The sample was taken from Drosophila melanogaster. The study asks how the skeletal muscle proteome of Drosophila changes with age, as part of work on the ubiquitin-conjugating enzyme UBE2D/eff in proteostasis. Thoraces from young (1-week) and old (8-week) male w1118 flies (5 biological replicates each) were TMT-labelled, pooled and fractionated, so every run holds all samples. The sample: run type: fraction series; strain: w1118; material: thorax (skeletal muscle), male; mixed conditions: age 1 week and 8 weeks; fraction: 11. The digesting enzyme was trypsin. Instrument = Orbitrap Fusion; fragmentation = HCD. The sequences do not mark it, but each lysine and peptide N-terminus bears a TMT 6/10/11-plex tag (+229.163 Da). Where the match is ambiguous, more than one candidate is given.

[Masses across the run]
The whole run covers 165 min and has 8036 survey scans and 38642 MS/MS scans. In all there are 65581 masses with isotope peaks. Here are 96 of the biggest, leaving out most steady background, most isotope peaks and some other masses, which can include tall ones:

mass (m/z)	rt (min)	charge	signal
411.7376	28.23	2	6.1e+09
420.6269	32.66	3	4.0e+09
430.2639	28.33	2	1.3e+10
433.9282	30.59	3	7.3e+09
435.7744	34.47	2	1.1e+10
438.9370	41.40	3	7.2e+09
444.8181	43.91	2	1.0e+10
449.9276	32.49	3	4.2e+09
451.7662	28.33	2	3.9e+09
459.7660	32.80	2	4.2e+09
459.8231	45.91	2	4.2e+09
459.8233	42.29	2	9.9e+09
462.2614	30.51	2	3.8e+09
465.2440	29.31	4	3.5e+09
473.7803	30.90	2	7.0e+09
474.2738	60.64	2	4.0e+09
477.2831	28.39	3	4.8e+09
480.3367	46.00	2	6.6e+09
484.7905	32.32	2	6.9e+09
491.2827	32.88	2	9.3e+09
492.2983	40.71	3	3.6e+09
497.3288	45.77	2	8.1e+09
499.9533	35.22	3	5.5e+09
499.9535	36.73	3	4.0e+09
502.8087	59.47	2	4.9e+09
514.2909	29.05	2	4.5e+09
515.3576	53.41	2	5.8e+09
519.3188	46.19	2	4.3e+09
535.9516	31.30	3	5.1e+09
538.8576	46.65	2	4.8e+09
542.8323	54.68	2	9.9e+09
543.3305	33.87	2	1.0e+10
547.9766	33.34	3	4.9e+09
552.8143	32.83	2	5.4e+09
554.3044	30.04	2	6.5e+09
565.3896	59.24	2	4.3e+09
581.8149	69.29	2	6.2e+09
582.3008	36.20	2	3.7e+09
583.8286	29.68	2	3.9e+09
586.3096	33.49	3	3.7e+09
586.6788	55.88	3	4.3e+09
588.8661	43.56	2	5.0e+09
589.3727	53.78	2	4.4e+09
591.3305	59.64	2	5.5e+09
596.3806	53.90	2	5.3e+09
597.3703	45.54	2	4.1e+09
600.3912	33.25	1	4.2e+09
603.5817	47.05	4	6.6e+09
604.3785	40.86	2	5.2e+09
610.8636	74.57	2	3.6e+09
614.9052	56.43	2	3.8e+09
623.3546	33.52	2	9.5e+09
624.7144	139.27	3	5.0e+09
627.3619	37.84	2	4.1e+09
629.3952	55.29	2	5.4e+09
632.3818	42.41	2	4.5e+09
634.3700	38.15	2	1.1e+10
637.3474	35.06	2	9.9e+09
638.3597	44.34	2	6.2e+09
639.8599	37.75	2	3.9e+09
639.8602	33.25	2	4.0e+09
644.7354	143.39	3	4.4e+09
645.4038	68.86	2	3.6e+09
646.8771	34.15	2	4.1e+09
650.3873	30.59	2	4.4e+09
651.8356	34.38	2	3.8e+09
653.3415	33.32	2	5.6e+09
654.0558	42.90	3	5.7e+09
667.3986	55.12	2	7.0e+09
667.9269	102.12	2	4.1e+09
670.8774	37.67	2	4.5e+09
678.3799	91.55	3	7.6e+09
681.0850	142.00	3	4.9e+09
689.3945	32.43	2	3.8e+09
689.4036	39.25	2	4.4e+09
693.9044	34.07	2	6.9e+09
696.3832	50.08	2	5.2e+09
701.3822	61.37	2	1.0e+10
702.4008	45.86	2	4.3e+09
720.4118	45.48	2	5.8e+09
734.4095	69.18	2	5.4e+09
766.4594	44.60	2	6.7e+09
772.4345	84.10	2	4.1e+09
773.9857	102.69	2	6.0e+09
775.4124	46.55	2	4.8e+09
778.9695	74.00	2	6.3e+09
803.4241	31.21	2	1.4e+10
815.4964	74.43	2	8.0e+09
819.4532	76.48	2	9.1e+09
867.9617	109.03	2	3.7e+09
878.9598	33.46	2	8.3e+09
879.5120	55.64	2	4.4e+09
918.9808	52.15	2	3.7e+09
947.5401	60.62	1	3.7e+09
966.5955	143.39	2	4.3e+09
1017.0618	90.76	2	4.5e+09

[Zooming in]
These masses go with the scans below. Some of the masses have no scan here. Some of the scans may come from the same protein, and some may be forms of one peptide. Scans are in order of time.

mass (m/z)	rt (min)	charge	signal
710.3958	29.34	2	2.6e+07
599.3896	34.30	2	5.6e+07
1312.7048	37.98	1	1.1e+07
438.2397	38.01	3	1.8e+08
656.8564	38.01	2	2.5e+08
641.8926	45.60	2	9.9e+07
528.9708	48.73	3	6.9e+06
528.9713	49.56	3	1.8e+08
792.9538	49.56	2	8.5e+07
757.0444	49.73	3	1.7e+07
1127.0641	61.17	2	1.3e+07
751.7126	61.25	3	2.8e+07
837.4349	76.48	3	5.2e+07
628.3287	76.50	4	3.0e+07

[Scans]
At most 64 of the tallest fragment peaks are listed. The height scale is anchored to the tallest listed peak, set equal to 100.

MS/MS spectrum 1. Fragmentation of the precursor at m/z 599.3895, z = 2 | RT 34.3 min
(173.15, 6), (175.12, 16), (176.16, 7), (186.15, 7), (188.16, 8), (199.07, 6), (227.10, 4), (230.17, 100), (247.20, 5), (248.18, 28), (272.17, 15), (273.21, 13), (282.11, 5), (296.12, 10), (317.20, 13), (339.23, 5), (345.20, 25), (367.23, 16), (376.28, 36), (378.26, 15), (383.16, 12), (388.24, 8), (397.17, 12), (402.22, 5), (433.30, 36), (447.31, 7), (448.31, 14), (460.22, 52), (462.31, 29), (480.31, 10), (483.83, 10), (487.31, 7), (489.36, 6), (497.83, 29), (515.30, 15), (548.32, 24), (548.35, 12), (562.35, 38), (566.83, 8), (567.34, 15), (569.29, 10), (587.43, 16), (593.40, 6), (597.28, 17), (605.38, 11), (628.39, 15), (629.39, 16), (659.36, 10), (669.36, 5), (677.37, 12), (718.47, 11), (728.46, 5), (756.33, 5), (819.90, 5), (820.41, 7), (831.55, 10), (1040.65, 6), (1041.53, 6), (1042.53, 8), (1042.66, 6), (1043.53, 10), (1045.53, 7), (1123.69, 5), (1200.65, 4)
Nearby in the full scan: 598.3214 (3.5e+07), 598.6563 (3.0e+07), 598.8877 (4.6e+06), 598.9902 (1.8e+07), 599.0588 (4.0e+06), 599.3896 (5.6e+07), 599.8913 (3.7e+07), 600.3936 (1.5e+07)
Putative peptide: HLLSAAK (prob. 99%)
From: Rhea, isoform B (rhea, Q9VSL8)
Peak labels: 376.28 -> y1 +K, 447.31 -> y2 +A, 605.38 -> y4 +SA, 718.47 -> y5 +L, 831.55 -> y6 +L, 367.23 -> b1 +H, 480.31 -> b2 +L, 593.40 -> b3 +L, 462.31 -> b2-H2O, 339.23 -> a1, 230.17 -> whole tag

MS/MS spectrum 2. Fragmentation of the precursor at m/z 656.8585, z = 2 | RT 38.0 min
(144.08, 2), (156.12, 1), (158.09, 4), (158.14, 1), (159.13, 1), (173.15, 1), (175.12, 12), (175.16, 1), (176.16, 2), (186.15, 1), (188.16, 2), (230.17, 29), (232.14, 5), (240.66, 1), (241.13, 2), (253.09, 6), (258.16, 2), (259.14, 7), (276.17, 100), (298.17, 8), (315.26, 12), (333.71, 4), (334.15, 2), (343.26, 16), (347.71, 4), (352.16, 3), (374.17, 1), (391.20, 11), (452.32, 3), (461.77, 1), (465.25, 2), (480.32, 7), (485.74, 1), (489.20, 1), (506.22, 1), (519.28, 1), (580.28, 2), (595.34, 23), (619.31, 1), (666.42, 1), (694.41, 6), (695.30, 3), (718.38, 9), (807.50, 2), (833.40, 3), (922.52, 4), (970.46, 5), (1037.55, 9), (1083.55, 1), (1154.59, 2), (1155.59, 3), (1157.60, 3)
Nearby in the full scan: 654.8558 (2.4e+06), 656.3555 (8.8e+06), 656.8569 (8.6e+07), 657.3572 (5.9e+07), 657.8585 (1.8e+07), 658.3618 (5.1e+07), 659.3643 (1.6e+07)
Putative peptide: LHDVLDDTR (prob. 99%)
From: Rhea, isoform B (rhea, Q9VSL8)
Peak labels: 175.12 -> y1 +R, 276.17 -> y2 +T, 391.20 -> y3 +D, 506.22 -> y4 +D, 619.31 -> y5 +L, 718.38 -> y6 +V, 833.40 -> y7 +D, 970.46 -> y8 +H, 485.74 -> y8^2, 343.26 -> b1 +L, 480.32 -> b2 +H, 595.34 -> b3 +D, 694.41 -> b4 +V, 347.71 -> b4^2, 807.50 -> b5 +L, 922.52 -> b6 +D, 461.77 -> b6^2, 1037.55 -> b7 +D, 519.28 -> b7^2, 158.09 -> y1-NH3, 258.16 -> y2-H2O, 259.14 -> y2-NH3, 374.17 -> y3-NH3, 489.20 -> y4-NH3, 315.26 -> a1, 452.32 -> a2, 666.42 -> a4, 253.09 -> int. HD, 352.16 -> int. HDV, 465.25 -> int. HDVL, 230.17 -> whole tag

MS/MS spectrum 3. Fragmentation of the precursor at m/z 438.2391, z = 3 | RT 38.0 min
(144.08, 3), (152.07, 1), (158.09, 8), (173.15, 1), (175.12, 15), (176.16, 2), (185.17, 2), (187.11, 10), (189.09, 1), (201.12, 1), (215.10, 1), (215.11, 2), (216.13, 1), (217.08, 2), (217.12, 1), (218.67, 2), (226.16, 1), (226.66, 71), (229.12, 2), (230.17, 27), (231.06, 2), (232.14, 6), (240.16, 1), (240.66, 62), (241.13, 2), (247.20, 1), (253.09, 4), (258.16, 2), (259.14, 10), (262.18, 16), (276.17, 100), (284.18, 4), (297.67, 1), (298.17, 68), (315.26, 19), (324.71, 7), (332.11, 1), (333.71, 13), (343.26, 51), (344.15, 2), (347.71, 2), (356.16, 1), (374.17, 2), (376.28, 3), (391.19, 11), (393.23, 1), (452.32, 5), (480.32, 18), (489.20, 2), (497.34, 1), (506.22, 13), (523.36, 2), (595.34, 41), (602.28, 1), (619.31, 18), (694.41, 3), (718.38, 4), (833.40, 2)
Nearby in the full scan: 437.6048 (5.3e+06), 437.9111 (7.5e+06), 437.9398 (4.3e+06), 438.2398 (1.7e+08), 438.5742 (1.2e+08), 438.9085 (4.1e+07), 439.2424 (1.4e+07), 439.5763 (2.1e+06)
Same neutral mass as scan 2, in a different charge state and at about the same time. Recurring here: that scan's b4^2, y1, y2, y3, y4, y5, y6 and y7.
Putative peptide: LHDVLDDTR (prob. 99%)
From: Rhea, isoform B (rhea, Q9VSL8)
Peak labels: 175.12 -> y1 +R, 276.17 -> y2 +T, 391.19 -> y3 +D, 506.22 -> y4 +D, 619.31 -> y5 +L, 718.38 -> y6 +V, 833.40 -> y7 +D, 343.26 -> b1 +L, 480.32 -> b2 +H, 240.66 -> b2^2, 595.34 -> b3 +D, 298.17 -> b3^2, 694.41 -> b4 +V, 347.71 -> b4^2, 158.09 -> y1-NH3, 258.16 -> y2-H2O, 259.14 -> y2-NH3, 374.17 -> y3-NH3, 489.20 -> y4-NH3, 602.28 -> y5-NH3, 315.26 -> a1, 452.32 -> a2, 187.11 -> int. DV-CO, 189.09 -> int. DT-CO, 201.12 -> int. LD-CO, 215.10 -> int. DV, 217.08 -> int. DT, 229.12 -> int. LD, 231.06 -> int. DD, 253.09 -> int. HD, 332.11 -> int. DDT, 344.15 -> int. LDD, 230.17 -> whole tag

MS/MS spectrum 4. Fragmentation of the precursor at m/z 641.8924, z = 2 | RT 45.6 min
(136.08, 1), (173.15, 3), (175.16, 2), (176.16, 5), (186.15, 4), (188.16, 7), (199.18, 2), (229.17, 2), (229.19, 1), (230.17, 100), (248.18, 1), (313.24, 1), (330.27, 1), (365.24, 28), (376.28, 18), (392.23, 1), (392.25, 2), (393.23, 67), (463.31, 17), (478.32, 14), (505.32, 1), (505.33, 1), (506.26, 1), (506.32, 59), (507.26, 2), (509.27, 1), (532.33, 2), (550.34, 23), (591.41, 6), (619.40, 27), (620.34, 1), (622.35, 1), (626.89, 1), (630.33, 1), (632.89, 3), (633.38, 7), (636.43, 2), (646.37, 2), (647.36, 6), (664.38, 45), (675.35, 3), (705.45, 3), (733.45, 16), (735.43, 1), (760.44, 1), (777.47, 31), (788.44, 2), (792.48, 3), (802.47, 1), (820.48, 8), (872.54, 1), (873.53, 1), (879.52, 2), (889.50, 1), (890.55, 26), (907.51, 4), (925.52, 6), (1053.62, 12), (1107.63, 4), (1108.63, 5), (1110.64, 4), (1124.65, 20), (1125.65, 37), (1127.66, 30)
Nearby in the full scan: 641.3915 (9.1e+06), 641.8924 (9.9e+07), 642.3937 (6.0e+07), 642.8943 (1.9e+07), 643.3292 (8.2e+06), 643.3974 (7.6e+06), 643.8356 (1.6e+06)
Putative peptide: YLINSSK (prob. 99%)
From: Hillarin (Hil, Q0E908)
Peak labels: 376.28 -> y1 +K, 463.31 -> y2 +S, 550.34 -> y3 +S, 664.38 -> y4 +N, 777.47 -> y5 +I, 890.55 -> y6 +L, 393.23 -> b1 +Y, 506.32 -> b2 +L, 619.40 -> b3 +I, 733.45 -> b4 +N, 820.48 -> b5 +S, 907.51 -> b6 +S, 532.33 -> y3-H2O, 646.37 -> y4-H2O, 647.36 -> y4-NH3, 760.44 -> y5-NH3, 872.54 -> y6-H2O, 873.53 -> y6-NH3, 802.47 -> b5-H2O, 889.50 -> b6-H2O, 365.24 -> a1, 478.32 -> a2, 591.41 -> a3, 705.45 -> a4, 792.48 -> a5, 879.52 -> a6, 632.89 -> parent-H2O^2, 633.38 -> parent-NH3^2, 136.08 -> imm(Y), 230.17 -> whole tag

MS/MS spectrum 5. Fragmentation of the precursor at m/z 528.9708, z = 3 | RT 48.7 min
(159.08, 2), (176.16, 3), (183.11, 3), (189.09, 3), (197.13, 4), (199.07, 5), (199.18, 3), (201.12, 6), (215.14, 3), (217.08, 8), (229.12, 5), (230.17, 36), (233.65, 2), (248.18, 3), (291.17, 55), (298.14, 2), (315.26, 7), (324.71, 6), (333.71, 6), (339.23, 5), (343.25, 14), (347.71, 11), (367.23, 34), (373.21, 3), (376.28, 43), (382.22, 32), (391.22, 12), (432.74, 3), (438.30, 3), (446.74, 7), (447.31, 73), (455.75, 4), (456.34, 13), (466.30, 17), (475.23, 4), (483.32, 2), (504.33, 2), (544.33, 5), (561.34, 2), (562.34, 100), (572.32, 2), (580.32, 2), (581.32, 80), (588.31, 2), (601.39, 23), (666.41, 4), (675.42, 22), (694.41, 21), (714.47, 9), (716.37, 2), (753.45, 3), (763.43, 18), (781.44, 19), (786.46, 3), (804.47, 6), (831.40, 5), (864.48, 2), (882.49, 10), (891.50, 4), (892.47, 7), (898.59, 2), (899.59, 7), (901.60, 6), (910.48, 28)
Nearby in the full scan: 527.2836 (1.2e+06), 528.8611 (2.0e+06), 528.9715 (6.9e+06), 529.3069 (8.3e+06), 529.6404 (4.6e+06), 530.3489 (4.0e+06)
Putative peptide: HVDLSEIDAK (prob. 99%)
From: Rhea, isoform B (rhea, Q9VSL8)
Peak labels: 376.28 -> y1 +K, 447.31 -> y2 +A, 562.34 -> y3 +D, 675.42 -> y4 +I, 804.47 -> y5 +E, 891.50 -> y6 +S, 367.23 -> b1 +H, 466.30 -> b2 +V, 233.65 -> b2^2, 581.32 -> b3 +D, 291.17 -> b3^2, 694.41 -> b4 +L, 347.71 -> b4^2, 781.44 -> b5 +S, 391.22 -> b5^2, 910.48 -> b6 +E, 455.75 -> b6^2, 544.33 -> y3-H2O, 786.46 -> y5-H2O, 763.43 -> b5-H2O, 382.22 -> b5-H2O^2, 892.47 -> b6-H2O, 446.74 -> b6-H2O^2, 339.23 -> a1, 438.30 -> a2, 666.41 -> a4, 753.45 -> a5, 882.49 -> a6, 183.11 -> int. LS-H2O, 189.09 -> int. SE-CO, 199.07 -> int. SE-H2O, 201.12 -> int. LS, 217.08 -> int. SE, 229.12 -> int. DL, 230.17 -> whole tag

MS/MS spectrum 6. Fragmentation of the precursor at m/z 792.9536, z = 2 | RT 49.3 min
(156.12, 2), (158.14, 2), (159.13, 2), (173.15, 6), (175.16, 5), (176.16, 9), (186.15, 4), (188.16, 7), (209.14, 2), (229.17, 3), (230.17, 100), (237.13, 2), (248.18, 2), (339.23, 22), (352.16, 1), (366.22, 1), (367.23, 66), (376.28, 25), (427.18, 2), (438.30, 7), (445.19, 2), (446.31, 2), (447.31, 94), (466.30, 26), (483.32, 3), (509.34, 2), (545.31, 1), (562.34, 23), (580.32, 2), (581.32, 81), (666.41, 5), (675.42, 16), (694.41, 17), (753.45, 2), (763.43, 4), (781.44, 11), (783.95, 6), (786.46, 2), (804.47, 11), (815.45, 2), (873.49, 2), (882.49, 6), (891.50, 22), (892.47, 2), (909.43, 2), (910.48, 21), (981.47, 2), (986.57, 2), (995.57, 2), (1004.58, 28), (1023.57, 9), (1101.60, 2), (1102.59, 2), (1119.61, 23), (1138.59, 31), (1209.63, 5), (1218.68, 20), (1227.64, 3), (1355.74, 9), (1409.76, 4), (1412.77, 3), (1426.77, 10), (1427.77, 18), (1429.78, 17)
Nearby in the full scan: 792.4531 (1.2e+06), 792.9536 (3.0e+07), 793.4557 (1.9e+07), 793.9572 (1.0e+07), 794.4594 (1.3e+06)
Same neutral mass as scan 5, at another charge. Recurring here: that scan's b5, b6, y1, y2, y3, y4, y5 and y6.
Putative peptide: HVDLSEIDAK (prob. 99%)
From: Rhea, isoform B (rhea, Q9VSL8)
Peak labels: 376.28 -> y1 +K, 447.31 -> y2 +A, 562.34 -> y3 +D, 675.42 -> y4 +I, 804.47 -> y5 +E, 891.50 -> y6 +S, 1004.58 -> y7 +L, 1119.61 -> y8 +D, 1218.68 -> y9 +V, 367.23 -> b1 +H, 466.30 -> b2 +V, 581.32 -> b3 +D, 694.41 -> b4 +L, 781.44 -> b5 +S, 910.48 -> b6 +E, 1023.57 -> b7 +I, 1138.59 -> b8 +D, 1209.63 -> b9 +A, 545.31 -> y3-NH3, 786.46 -> y5-H2O, 873.49 -> y6-H2O, 986.57 -> y7-H2O, 1101.60 -> y8-H2O, 1102.59 -> y8-NH3, 763.43 -> b5-H2O, 892.47 -> b6-H2O, 339.23 -> a1, 438.30 -> a2, 666.41 -> a4, 753.45 -> a5, 882.49 -> a6, 995.57 -> a7, 783.95 -> parent-H2O^2, 445.19 -> int. DLSE, 230.17 -> whole tag

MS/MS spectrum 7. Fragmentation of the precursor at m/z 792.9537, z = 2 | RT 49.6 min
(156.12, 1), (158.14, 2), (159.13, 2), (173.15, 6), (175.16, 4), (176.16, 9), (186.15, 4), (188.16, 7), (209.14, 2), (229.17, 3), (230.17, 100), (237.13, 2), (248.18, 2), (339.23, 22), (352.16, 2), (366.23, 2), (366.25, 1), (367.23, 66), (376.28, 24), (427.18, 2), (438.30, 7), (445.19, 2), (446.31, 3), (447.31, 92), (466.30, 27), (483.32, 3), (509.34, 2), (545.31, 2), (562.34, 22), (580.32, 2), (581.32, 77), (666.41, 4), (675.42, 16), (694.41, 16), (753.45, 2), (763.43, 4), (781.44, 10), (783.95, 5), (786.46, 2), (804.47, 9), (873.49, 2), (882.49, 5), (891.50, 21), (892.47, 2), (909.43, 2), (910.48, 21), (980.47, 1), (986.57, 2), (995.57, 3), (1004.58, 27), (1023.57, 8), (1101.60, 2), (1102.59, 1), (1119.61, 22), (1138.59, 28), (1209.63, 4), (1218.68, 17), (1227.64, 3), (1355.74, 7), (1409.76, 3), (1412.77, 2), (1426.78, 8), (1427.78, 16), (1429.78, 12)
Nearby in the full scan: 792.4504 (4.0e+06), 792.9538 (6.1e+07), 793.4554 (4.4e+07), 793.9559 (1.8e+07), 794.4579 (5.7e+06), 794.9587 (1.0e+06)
The same precursor as scan 6 and at about the same time. The peaks in common include scan 6's y2, y3, y4, y5, y6, y7, y8 and y9.
Putative peptide: HVDLSEIDAK (prob. 99%)
From: Rhea, isoform B (rhea, Q9VSL8)
Peak labels: 376.28 -> y1 +K, 447.31 -> y2 +A, 562.34 -> y3 +D, 675.42 -> y4 +I, 804.47 -> y5 +E, 891.50 -> y6 +S, 1004.58 -> y7 +L, 1119.61 -> y8 +D, 1218.68 -> y9 +V, 367.23 -> b1 +H, 466.30 -> b2 +V, 581.32 -> b3 +D, 694.41 -> b4 +L, 781.44 -> b5 +S, 910.48 -> b6 +E, 1023.57 -> b7 +I, 1138.59 -> b8 +D, 1209.63 -> b9 +A, 545.31 -> y3-NH3, 786.46 -> y5-H2O, 873.49 -> y6-H2O, 986.57 -> y7-H2O, 1101.60 -> y8-H2O, 1102.59 -> y8-NH3, 763.43 -> b5-H2O, 892.47 -> b6-H2O, 339.23 -> a1, 438.30 -> a2, 666.41 -> a4, 753.45 -> a5, 882.49 -> a6, 995.57 -> a7, 783.95 -> parent-H2O^2, 445.19 -> int. DLSE, 230.17 -> whole tag

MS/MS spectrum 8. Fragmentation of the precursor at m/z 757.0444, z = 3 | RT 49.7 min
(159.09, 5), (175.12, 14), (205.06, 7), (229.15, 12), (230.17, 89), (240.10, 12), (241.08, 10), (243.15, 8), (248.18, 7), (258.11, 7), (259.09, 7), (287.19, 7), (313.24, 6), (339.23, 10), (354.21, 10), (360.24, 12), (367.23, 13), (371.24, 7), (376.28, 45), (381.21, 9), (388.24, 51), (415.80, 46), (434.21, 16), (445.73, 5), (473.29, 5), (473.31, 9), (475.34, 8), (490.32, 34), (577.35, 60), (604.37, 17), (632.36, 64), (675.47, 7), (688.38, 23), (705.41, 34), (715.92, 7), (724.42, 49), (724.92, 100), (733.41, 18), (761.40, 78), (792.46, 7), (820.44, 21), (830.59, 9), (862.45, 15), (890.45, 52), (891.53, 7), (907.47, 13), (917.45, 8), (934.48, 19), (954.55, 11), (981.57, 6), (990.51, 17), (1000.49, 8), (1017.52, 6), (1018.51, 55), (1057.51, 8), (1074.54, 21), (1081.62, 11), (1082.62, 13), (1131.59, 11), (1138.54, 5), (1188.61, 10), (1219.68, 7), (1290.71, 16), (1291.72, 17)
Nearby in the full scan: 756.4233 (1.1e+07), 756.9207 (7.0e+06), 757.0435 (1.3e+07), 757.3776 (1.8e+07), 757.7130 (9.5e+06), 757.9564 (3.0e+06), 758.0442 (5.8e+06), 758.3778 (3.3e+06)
Putative peptide: GTPFEEQLGM[+15.9949]NDQSNK (prob. 99%)
From: Calpain-A (CalpA, Q11002)
Peak labels: 376.28 -> y1 +K, 490.32 -> y2 +N, 577.35 -> y3 +S, 705.41 -> y4 +Q, 820.44 -> y5 +D, 934.48 -> y6 +N, 1138.54 -> y8 +GM[+15.9949], 287.19 -> b1 +G, 388.24 -> b2 +T, 632.36 -> b4 +PF, 761.40 -> b5 +E, 890.45 -> b6 +E, 1018.51 -> b7 +Q, 1131.59 -> b8 +L, 1188.61 -> b9 +G, 473.29 -> y2-NH3, 688.38 -> y4-NH3, 917.45 -> y6-NH3, 1017.52 -> y7-CH4SO, 1074.54 -> y8-CH4SO, 1000.49 -> b7-H2O, 360.24 -> a2, 604.37 -> a4, 733.41 -> a5, 862.45 -> a6, 990.51 -> a7, 205.06 -> int. GM[+15.9949], 240.10 -> int. EQ-H2O, 241.08 -> int. EE-H2O, 258.11 -> int. EQ, 259.09 -> int. EE, 230.17 -> whole tag

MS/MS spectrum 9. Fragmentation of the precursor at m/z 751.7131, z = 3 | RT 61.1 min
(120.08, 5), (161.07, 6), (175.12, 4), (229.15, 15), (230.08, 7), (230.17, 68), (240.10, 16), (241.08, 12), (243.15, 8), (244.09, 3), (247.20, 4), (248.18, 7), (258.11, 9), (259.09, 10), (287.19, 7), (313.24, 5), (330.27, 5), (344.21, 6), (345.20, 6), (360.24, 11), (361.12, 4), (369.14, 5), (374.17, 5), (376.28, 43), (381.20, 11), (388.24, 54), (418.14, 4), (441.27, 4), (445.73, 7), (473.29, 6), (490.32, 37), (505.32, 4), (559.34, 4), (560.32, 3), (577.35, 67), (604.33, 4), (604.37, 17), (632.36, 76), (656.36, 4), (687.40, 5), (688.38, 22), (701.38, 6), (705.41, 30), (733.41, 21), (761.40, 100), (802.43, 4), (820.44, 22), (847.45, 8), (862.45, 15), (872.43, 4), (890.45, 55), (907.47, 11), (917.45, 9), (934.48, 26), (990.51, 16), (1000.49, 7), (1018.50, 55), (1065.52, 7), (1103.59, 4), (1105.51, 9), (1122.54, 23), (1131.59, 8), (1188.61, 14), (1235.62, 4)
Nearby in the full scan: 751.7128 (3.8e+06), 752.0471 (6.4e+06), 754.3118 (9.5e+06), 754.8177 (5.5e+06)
Relative to scan 8, the neutral mass is about 15.99 Da lighter. Shared peaks include that scan's b8, b9, y1, y2, y3, y4, y5 and y6. Shifted by that mass: that scan's y8 to 1122.54.
Putative peptide: GTPFEEQLGMNDQSNK (prob. 99%)
From: Calpain-A (CalpA, Q11002)
Peak labels: 376.28 -> y1 +K, 490.32 -> y2 +N, 577.35 -> y3 +S, 705.41 -> y4 +Q, 820.44 -> y5 +D, 934.48 -> y6 +N, 1065.52 -> y7 +M, 1122.54 -> y8 +G, 1235.62 -> y9 +L, 287.19 -> b1 +G, 388.24 -> b2 +T, 632.36 -> b4 +PF, 761.40 -> b5 +E, 890.45 -> b6 +E, 1018.50 -> b7 +Q, 1131.59 -> b8 +L, 1188.61 -> b9 +G, 473.29 -> y2-NH3, 559.34 -> y3-H2O, 560.32 -> y3-NH3, 687.40 -> y4-H2O, 688.38 -> y4-NH3, 802.43 -> y5-H2O, 917.45 -> y6-NH3, 1105.51 -> y8-NH3, 872.43 -> b6-H2O, 1000.49 -> b7-H2O, 360.24 -> a2, 604.37 -> a4, 733.41 -> a5, 862.45 -> a6, 990.51 -> a7, 1103.59 -> a8, 230.08 -> int. ND, 240.10 -> int. EQ-H2O, 241.08 -> int. EE-H2O, 244.09 -> int. DQ, 258.11 -> int. EQ, 259.09 -> int. EE, 361.12 -> int. MND, 374.17 -> int. PFE, 418.14 -> int. GMND, 120.08 -> imm(F), 230.17 -> whole tag

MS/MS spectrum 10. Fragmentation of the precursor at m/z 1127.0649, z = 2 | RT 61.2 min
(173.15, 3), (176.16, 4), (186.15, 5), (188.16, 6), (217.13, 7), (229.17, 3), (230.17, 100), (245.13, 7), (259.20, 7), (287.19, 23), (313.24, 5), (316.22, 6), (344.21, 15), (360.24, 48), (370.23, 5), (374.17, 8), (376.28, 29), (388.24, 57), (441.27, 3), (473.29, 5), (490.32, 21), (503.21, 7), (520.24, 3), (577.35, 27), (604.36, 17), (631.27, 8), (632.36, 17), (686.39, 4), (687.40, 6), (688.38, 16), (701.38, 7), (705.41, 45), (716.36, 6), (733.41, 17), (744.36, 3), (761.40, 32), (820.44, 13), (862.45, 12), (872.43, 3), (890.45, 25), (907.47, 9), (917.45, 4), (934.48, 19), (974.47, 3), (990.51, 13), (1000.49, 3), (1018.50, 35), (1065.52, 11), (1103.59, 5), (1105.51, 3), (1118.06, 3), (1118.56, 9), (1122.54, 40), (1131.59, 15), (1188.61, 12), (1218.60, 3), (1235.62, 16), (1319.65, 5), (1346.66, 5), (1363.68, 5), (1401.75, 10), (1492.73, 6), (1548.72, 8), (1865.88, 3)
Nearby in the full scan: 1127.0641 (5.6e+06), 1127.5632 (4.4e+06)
Same neutral mass as scan 9, in a different charge state and at about the same time. The peaks in common include that scan's y2, y3, y4, y5, y6, y7, y8 and y9.
Putative peptide: GTPFEEQLGMNDQSNK (prob. 99%)
From: Calpain-A (CalpA, Q11002)
Peak labels: 376.28 -> y1 +K, 490.32 -> y2 +N, 577.35 -> y3 +S, 705.41 -> y4 +Q, 820.44 -> y5 +D, 934.48 -> y6 +N, 1065.52 -> y7 +M, 1122.54 -> y8 +G, 1235.62 -> y9 +L, 1363.68 -> y10 +Q, 1492.73 -> y11 +E, 1865.88 -> y14 +PFE, 287.19 -> b1 +G, 388.24 -> b2 +T, 632.36 -> b4 +PF, 761.40 -> b5 +E, 890.45 -> b6 +E, 1018.50 -> b7 +Q, 1131.59 -> b8 +L, 1188.61 -> b9 +G, 1319.65 -> b10 +M, 1548.72 -> b12 +ND, 473.29 -> y2-NH3, 687.40 -> y4-H2O, 688.38 -> y4-NH3, 917.45 -> y6-NH3, 1105.51 -> y8-NH3, 1218.60 -> y9-NH3, 1346.66 -> y10-NH3, 370.23 -> b2-H2O, 872.43 -> b6-H2O, 1000.49 -> b7-H2O, 259.20 -> a1, 360.24 -> a2, 604.36 -> a4, 733.41 -> a5, 862.45 -> a6, 990.51 -> a7, 1103.59 -> a8, 1118.06 -> parent-H2O^2, 1118.56 -> parent-NH3^2, 217.13 -> int. PF-CO, 245.13 -> int. PF, 374.17 -> int. PFE, 503.21 -> int. PFEE, 631.27 -> int. PFEEQ, 744.36 -> int. PFEEQL, 230.17 -> whole tag

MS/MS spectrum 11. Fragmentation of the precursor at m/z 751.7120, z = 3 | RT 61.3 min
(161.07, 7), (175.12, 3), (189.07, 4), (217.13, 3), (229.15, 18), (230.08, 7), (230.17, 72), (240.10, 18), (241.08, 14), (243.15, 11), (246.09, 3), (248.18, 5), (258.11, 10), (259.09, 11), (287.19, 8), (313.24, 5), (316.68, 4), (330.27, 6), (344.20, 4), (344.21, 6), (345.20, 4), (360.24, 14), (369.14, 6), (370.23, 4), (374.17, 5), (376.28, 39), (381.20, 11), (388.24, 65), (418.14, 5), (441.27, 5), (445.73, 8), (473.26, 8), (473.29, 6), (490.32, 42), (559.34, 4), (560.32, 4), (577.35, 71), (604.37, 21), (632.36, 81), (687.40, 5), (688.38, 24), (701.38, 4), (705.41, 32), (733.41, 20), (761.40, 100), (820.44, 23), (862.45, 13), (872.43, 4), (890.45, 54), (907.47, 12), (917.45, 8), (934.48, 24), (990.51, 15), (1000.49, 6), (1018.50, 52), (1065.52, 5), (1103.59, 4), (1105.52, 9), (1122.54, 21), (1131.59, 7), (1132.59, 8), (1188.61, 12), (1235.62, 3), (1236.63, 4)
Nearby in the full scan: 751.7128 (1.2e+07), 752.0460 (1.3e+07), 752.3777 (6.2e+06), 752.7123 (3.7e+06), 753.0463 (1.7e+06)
The same neutral mass as scan 10, in a different charge state and at about the same time. The peaks in common include that scan's y2, y3, y4, y5, y6, y7, y8 and y9.
Putative peptide: GTPFEEQLGMNDQSNK (prob. 99%)
From: Calpain-A (CalpA, Q11002)
Peak labels: 376.28 -> y1 +K, 490.32 -> y2 +N, 577.35 -> y3 +S, 705.41 -> y4 +Q, 820.44 -> y5 +D, 934.48 -> y6 +N, 1065.52 -> y7 +M, 1122.54 -> y8 +G, 1235.62 -> y9 +L, 287.19 -> b1 +G, 388.24 -> b2 +T, 632.36 -> b4 +PF, 761.40 -> b5 +E, 890.45 -> b6 +E, 1018.50 -> b7 +Q, 1131.59 -> b8 +L, 1188.61 -> b9 +G, 473.29 -> y2-NH3, 559.34 -> y3-H2O, 560.32 -> y3-NH3, 687.40 -> y4-H2O, 688.38 -> y4-NH3, 344.20 -> y4-H2O^2, 917.45 -> y6-NH3, 1105.52 -> y8-NH3, 370.23 -> b2-H2O, 872.43 -> b6-H2O, 1000.49 -> b7-H2O, 360.24 -> a2, 604.37 -> a4, 733.41 -> a5, 862.45 -> a6, 990.51 -> a7, 1103.59 -> a8, 161.07 -> int. GM-CO, 189.07 -> int. GM, 230.08 -> int. ND, 240.10 -> int. EQ-H2O, 241.08 -> int. EE-H2O, 246.09 -> int. MN, 258.11 -> int. EQ, 259.09 -> int. EE, 374.17 -> int. PFE, 418.14 -> int. GMND, 230.17 -> whole tag, 1132.59 -> b8 isotope, 1236.63 -> y9 isotope

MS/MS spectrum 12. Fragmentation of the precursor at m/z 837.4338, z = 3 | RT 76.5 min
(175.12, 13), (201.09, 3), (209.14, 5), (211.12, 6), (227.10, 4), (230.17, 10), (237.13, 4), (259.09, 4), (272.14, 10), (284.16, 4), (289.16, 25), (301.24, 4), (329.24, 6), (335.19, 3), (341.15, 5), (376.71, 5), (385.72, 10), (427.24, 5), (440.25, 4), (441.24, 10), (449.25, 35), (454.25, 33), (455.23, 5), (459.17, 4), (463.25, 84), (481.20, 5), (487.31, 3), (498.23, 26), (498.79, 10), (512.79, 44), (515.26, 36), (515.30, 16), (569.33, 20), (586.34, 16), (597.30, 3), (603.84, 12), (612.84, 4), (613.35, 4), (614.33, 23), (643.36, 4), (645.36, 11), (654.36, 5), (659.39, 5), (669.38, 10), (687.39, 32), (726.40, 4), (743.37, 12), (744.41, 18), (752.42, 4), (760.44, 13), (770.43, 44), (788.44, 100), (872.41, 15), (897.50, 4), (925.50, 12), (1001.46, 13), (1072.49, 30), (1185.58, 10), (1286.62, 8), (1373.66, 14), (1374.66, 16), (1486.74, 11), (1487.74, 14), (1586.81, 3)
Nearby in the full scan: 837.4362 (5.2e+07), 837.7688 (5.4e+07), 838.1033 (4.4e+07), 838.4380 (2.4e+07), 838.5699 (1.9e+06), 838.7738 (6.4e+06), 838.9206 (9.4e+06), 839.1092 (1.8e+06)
Putative peptide: VGEATTHVLSTIAEEEVPENR (prob. 99%)
From: Rhea, isoform B (rhea, Q9VSL8)
Peak labels: 175.12 -> y1 +R, 289.16 -> y2 +N, 515.26 -> y4 +PE, 614.33 -> y5 +V, 743.37 -> y6 +E, 872.41 -> y7 +E, 1001.46 -> y8 +E, 1072.49 -> y9 +A, 1185.58 -> y10 +I, 1286.62 -> y11 +T, 1373.66 -> y12 +S, 1486.74 -> y13 +L, 329.24 -> b1 +V, 515.30 -> b3 +GE, 586.34 -> b4 +A, 687.39 -> b5 +T, 788.44 -> b6 +T, 925.50 -> b7 +H, 463.25 -> b7^2, 512.79 -> b8^2 +V, 569.33 -> b9^2 +L, 612.84 -> b10^2 +S, 272.14 -> y2-NH3, 498.23 -> y4-NH3, 597.30 -> y5-NH3, 669.38 -> b5-H2O, 770.43 -> b6-H2O, 454.25 -> b7-H2O^2, 603.84 -> b10-H2O^2, 654.36 -> b11-H2O^2, 301.24 -> a1, 487.31 -> a3, 659.39 -> a5, 760.44 -> a6, 897.50 -> a7, 201.09 -> int. EA, 209.14 -> int. HV-CO, 227.10 -> int. PE, 237.13 -> int. HV, 259.09 -> int. EE, 341.15 -> int. PEN, 459.17 -> int. AEEE, 230.17 -> whole tag, 613.35 -> b10^2 isotope, 1374.66 -> y12 isotope, 1487.74 -> y13 isotope

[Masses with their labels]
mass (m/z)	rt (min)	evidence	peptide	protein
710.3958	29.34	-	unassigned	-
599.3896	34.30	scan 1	HLLSAAK	rhea
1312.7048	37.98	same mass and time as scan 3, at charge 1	LHDVLDDTR	rhea
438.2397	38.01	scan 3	LHDVLDDTR	rhea
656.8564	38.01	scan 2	LHDVLDDTR	rhea
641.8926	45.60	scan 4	YLINSSK	Hil
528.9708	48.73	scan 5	HVDLSEIDAK	rhea
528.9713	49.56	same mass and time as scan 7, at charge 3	HVDLSEIDAK	rhea
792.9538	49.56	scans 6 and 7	HVDLSEIDAK	rhea
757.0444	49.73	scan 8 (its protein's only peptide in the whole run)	GTPFEEQLGM[+15.9949]NDQSNK	CalpA (rests on one peptide)
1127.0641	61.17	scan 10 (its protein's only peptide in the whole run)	GTPFEEQLGMNDQSNK	CalpA (rests on one peptide)
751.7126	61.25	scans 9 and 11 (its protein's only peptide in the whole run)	GTPFEEQLGMNDQSNK	CalpA (rests on one peptide)
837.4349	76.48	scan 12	VGEATTHVLSTIAEEEVPENR	rhea
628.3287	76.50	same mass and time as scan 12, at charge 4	VGEATTHVLSTIAEEEVPENR	rhea

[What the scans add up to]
- Scans 1, 2, 3, 5, 6, 7 and 12: 4 peptides of Rhea, isoform B (rhea, Q9VSL8). These scans cover residues 295-304, 660-680, 873-879 and 1078-1086 of its 2836 residues.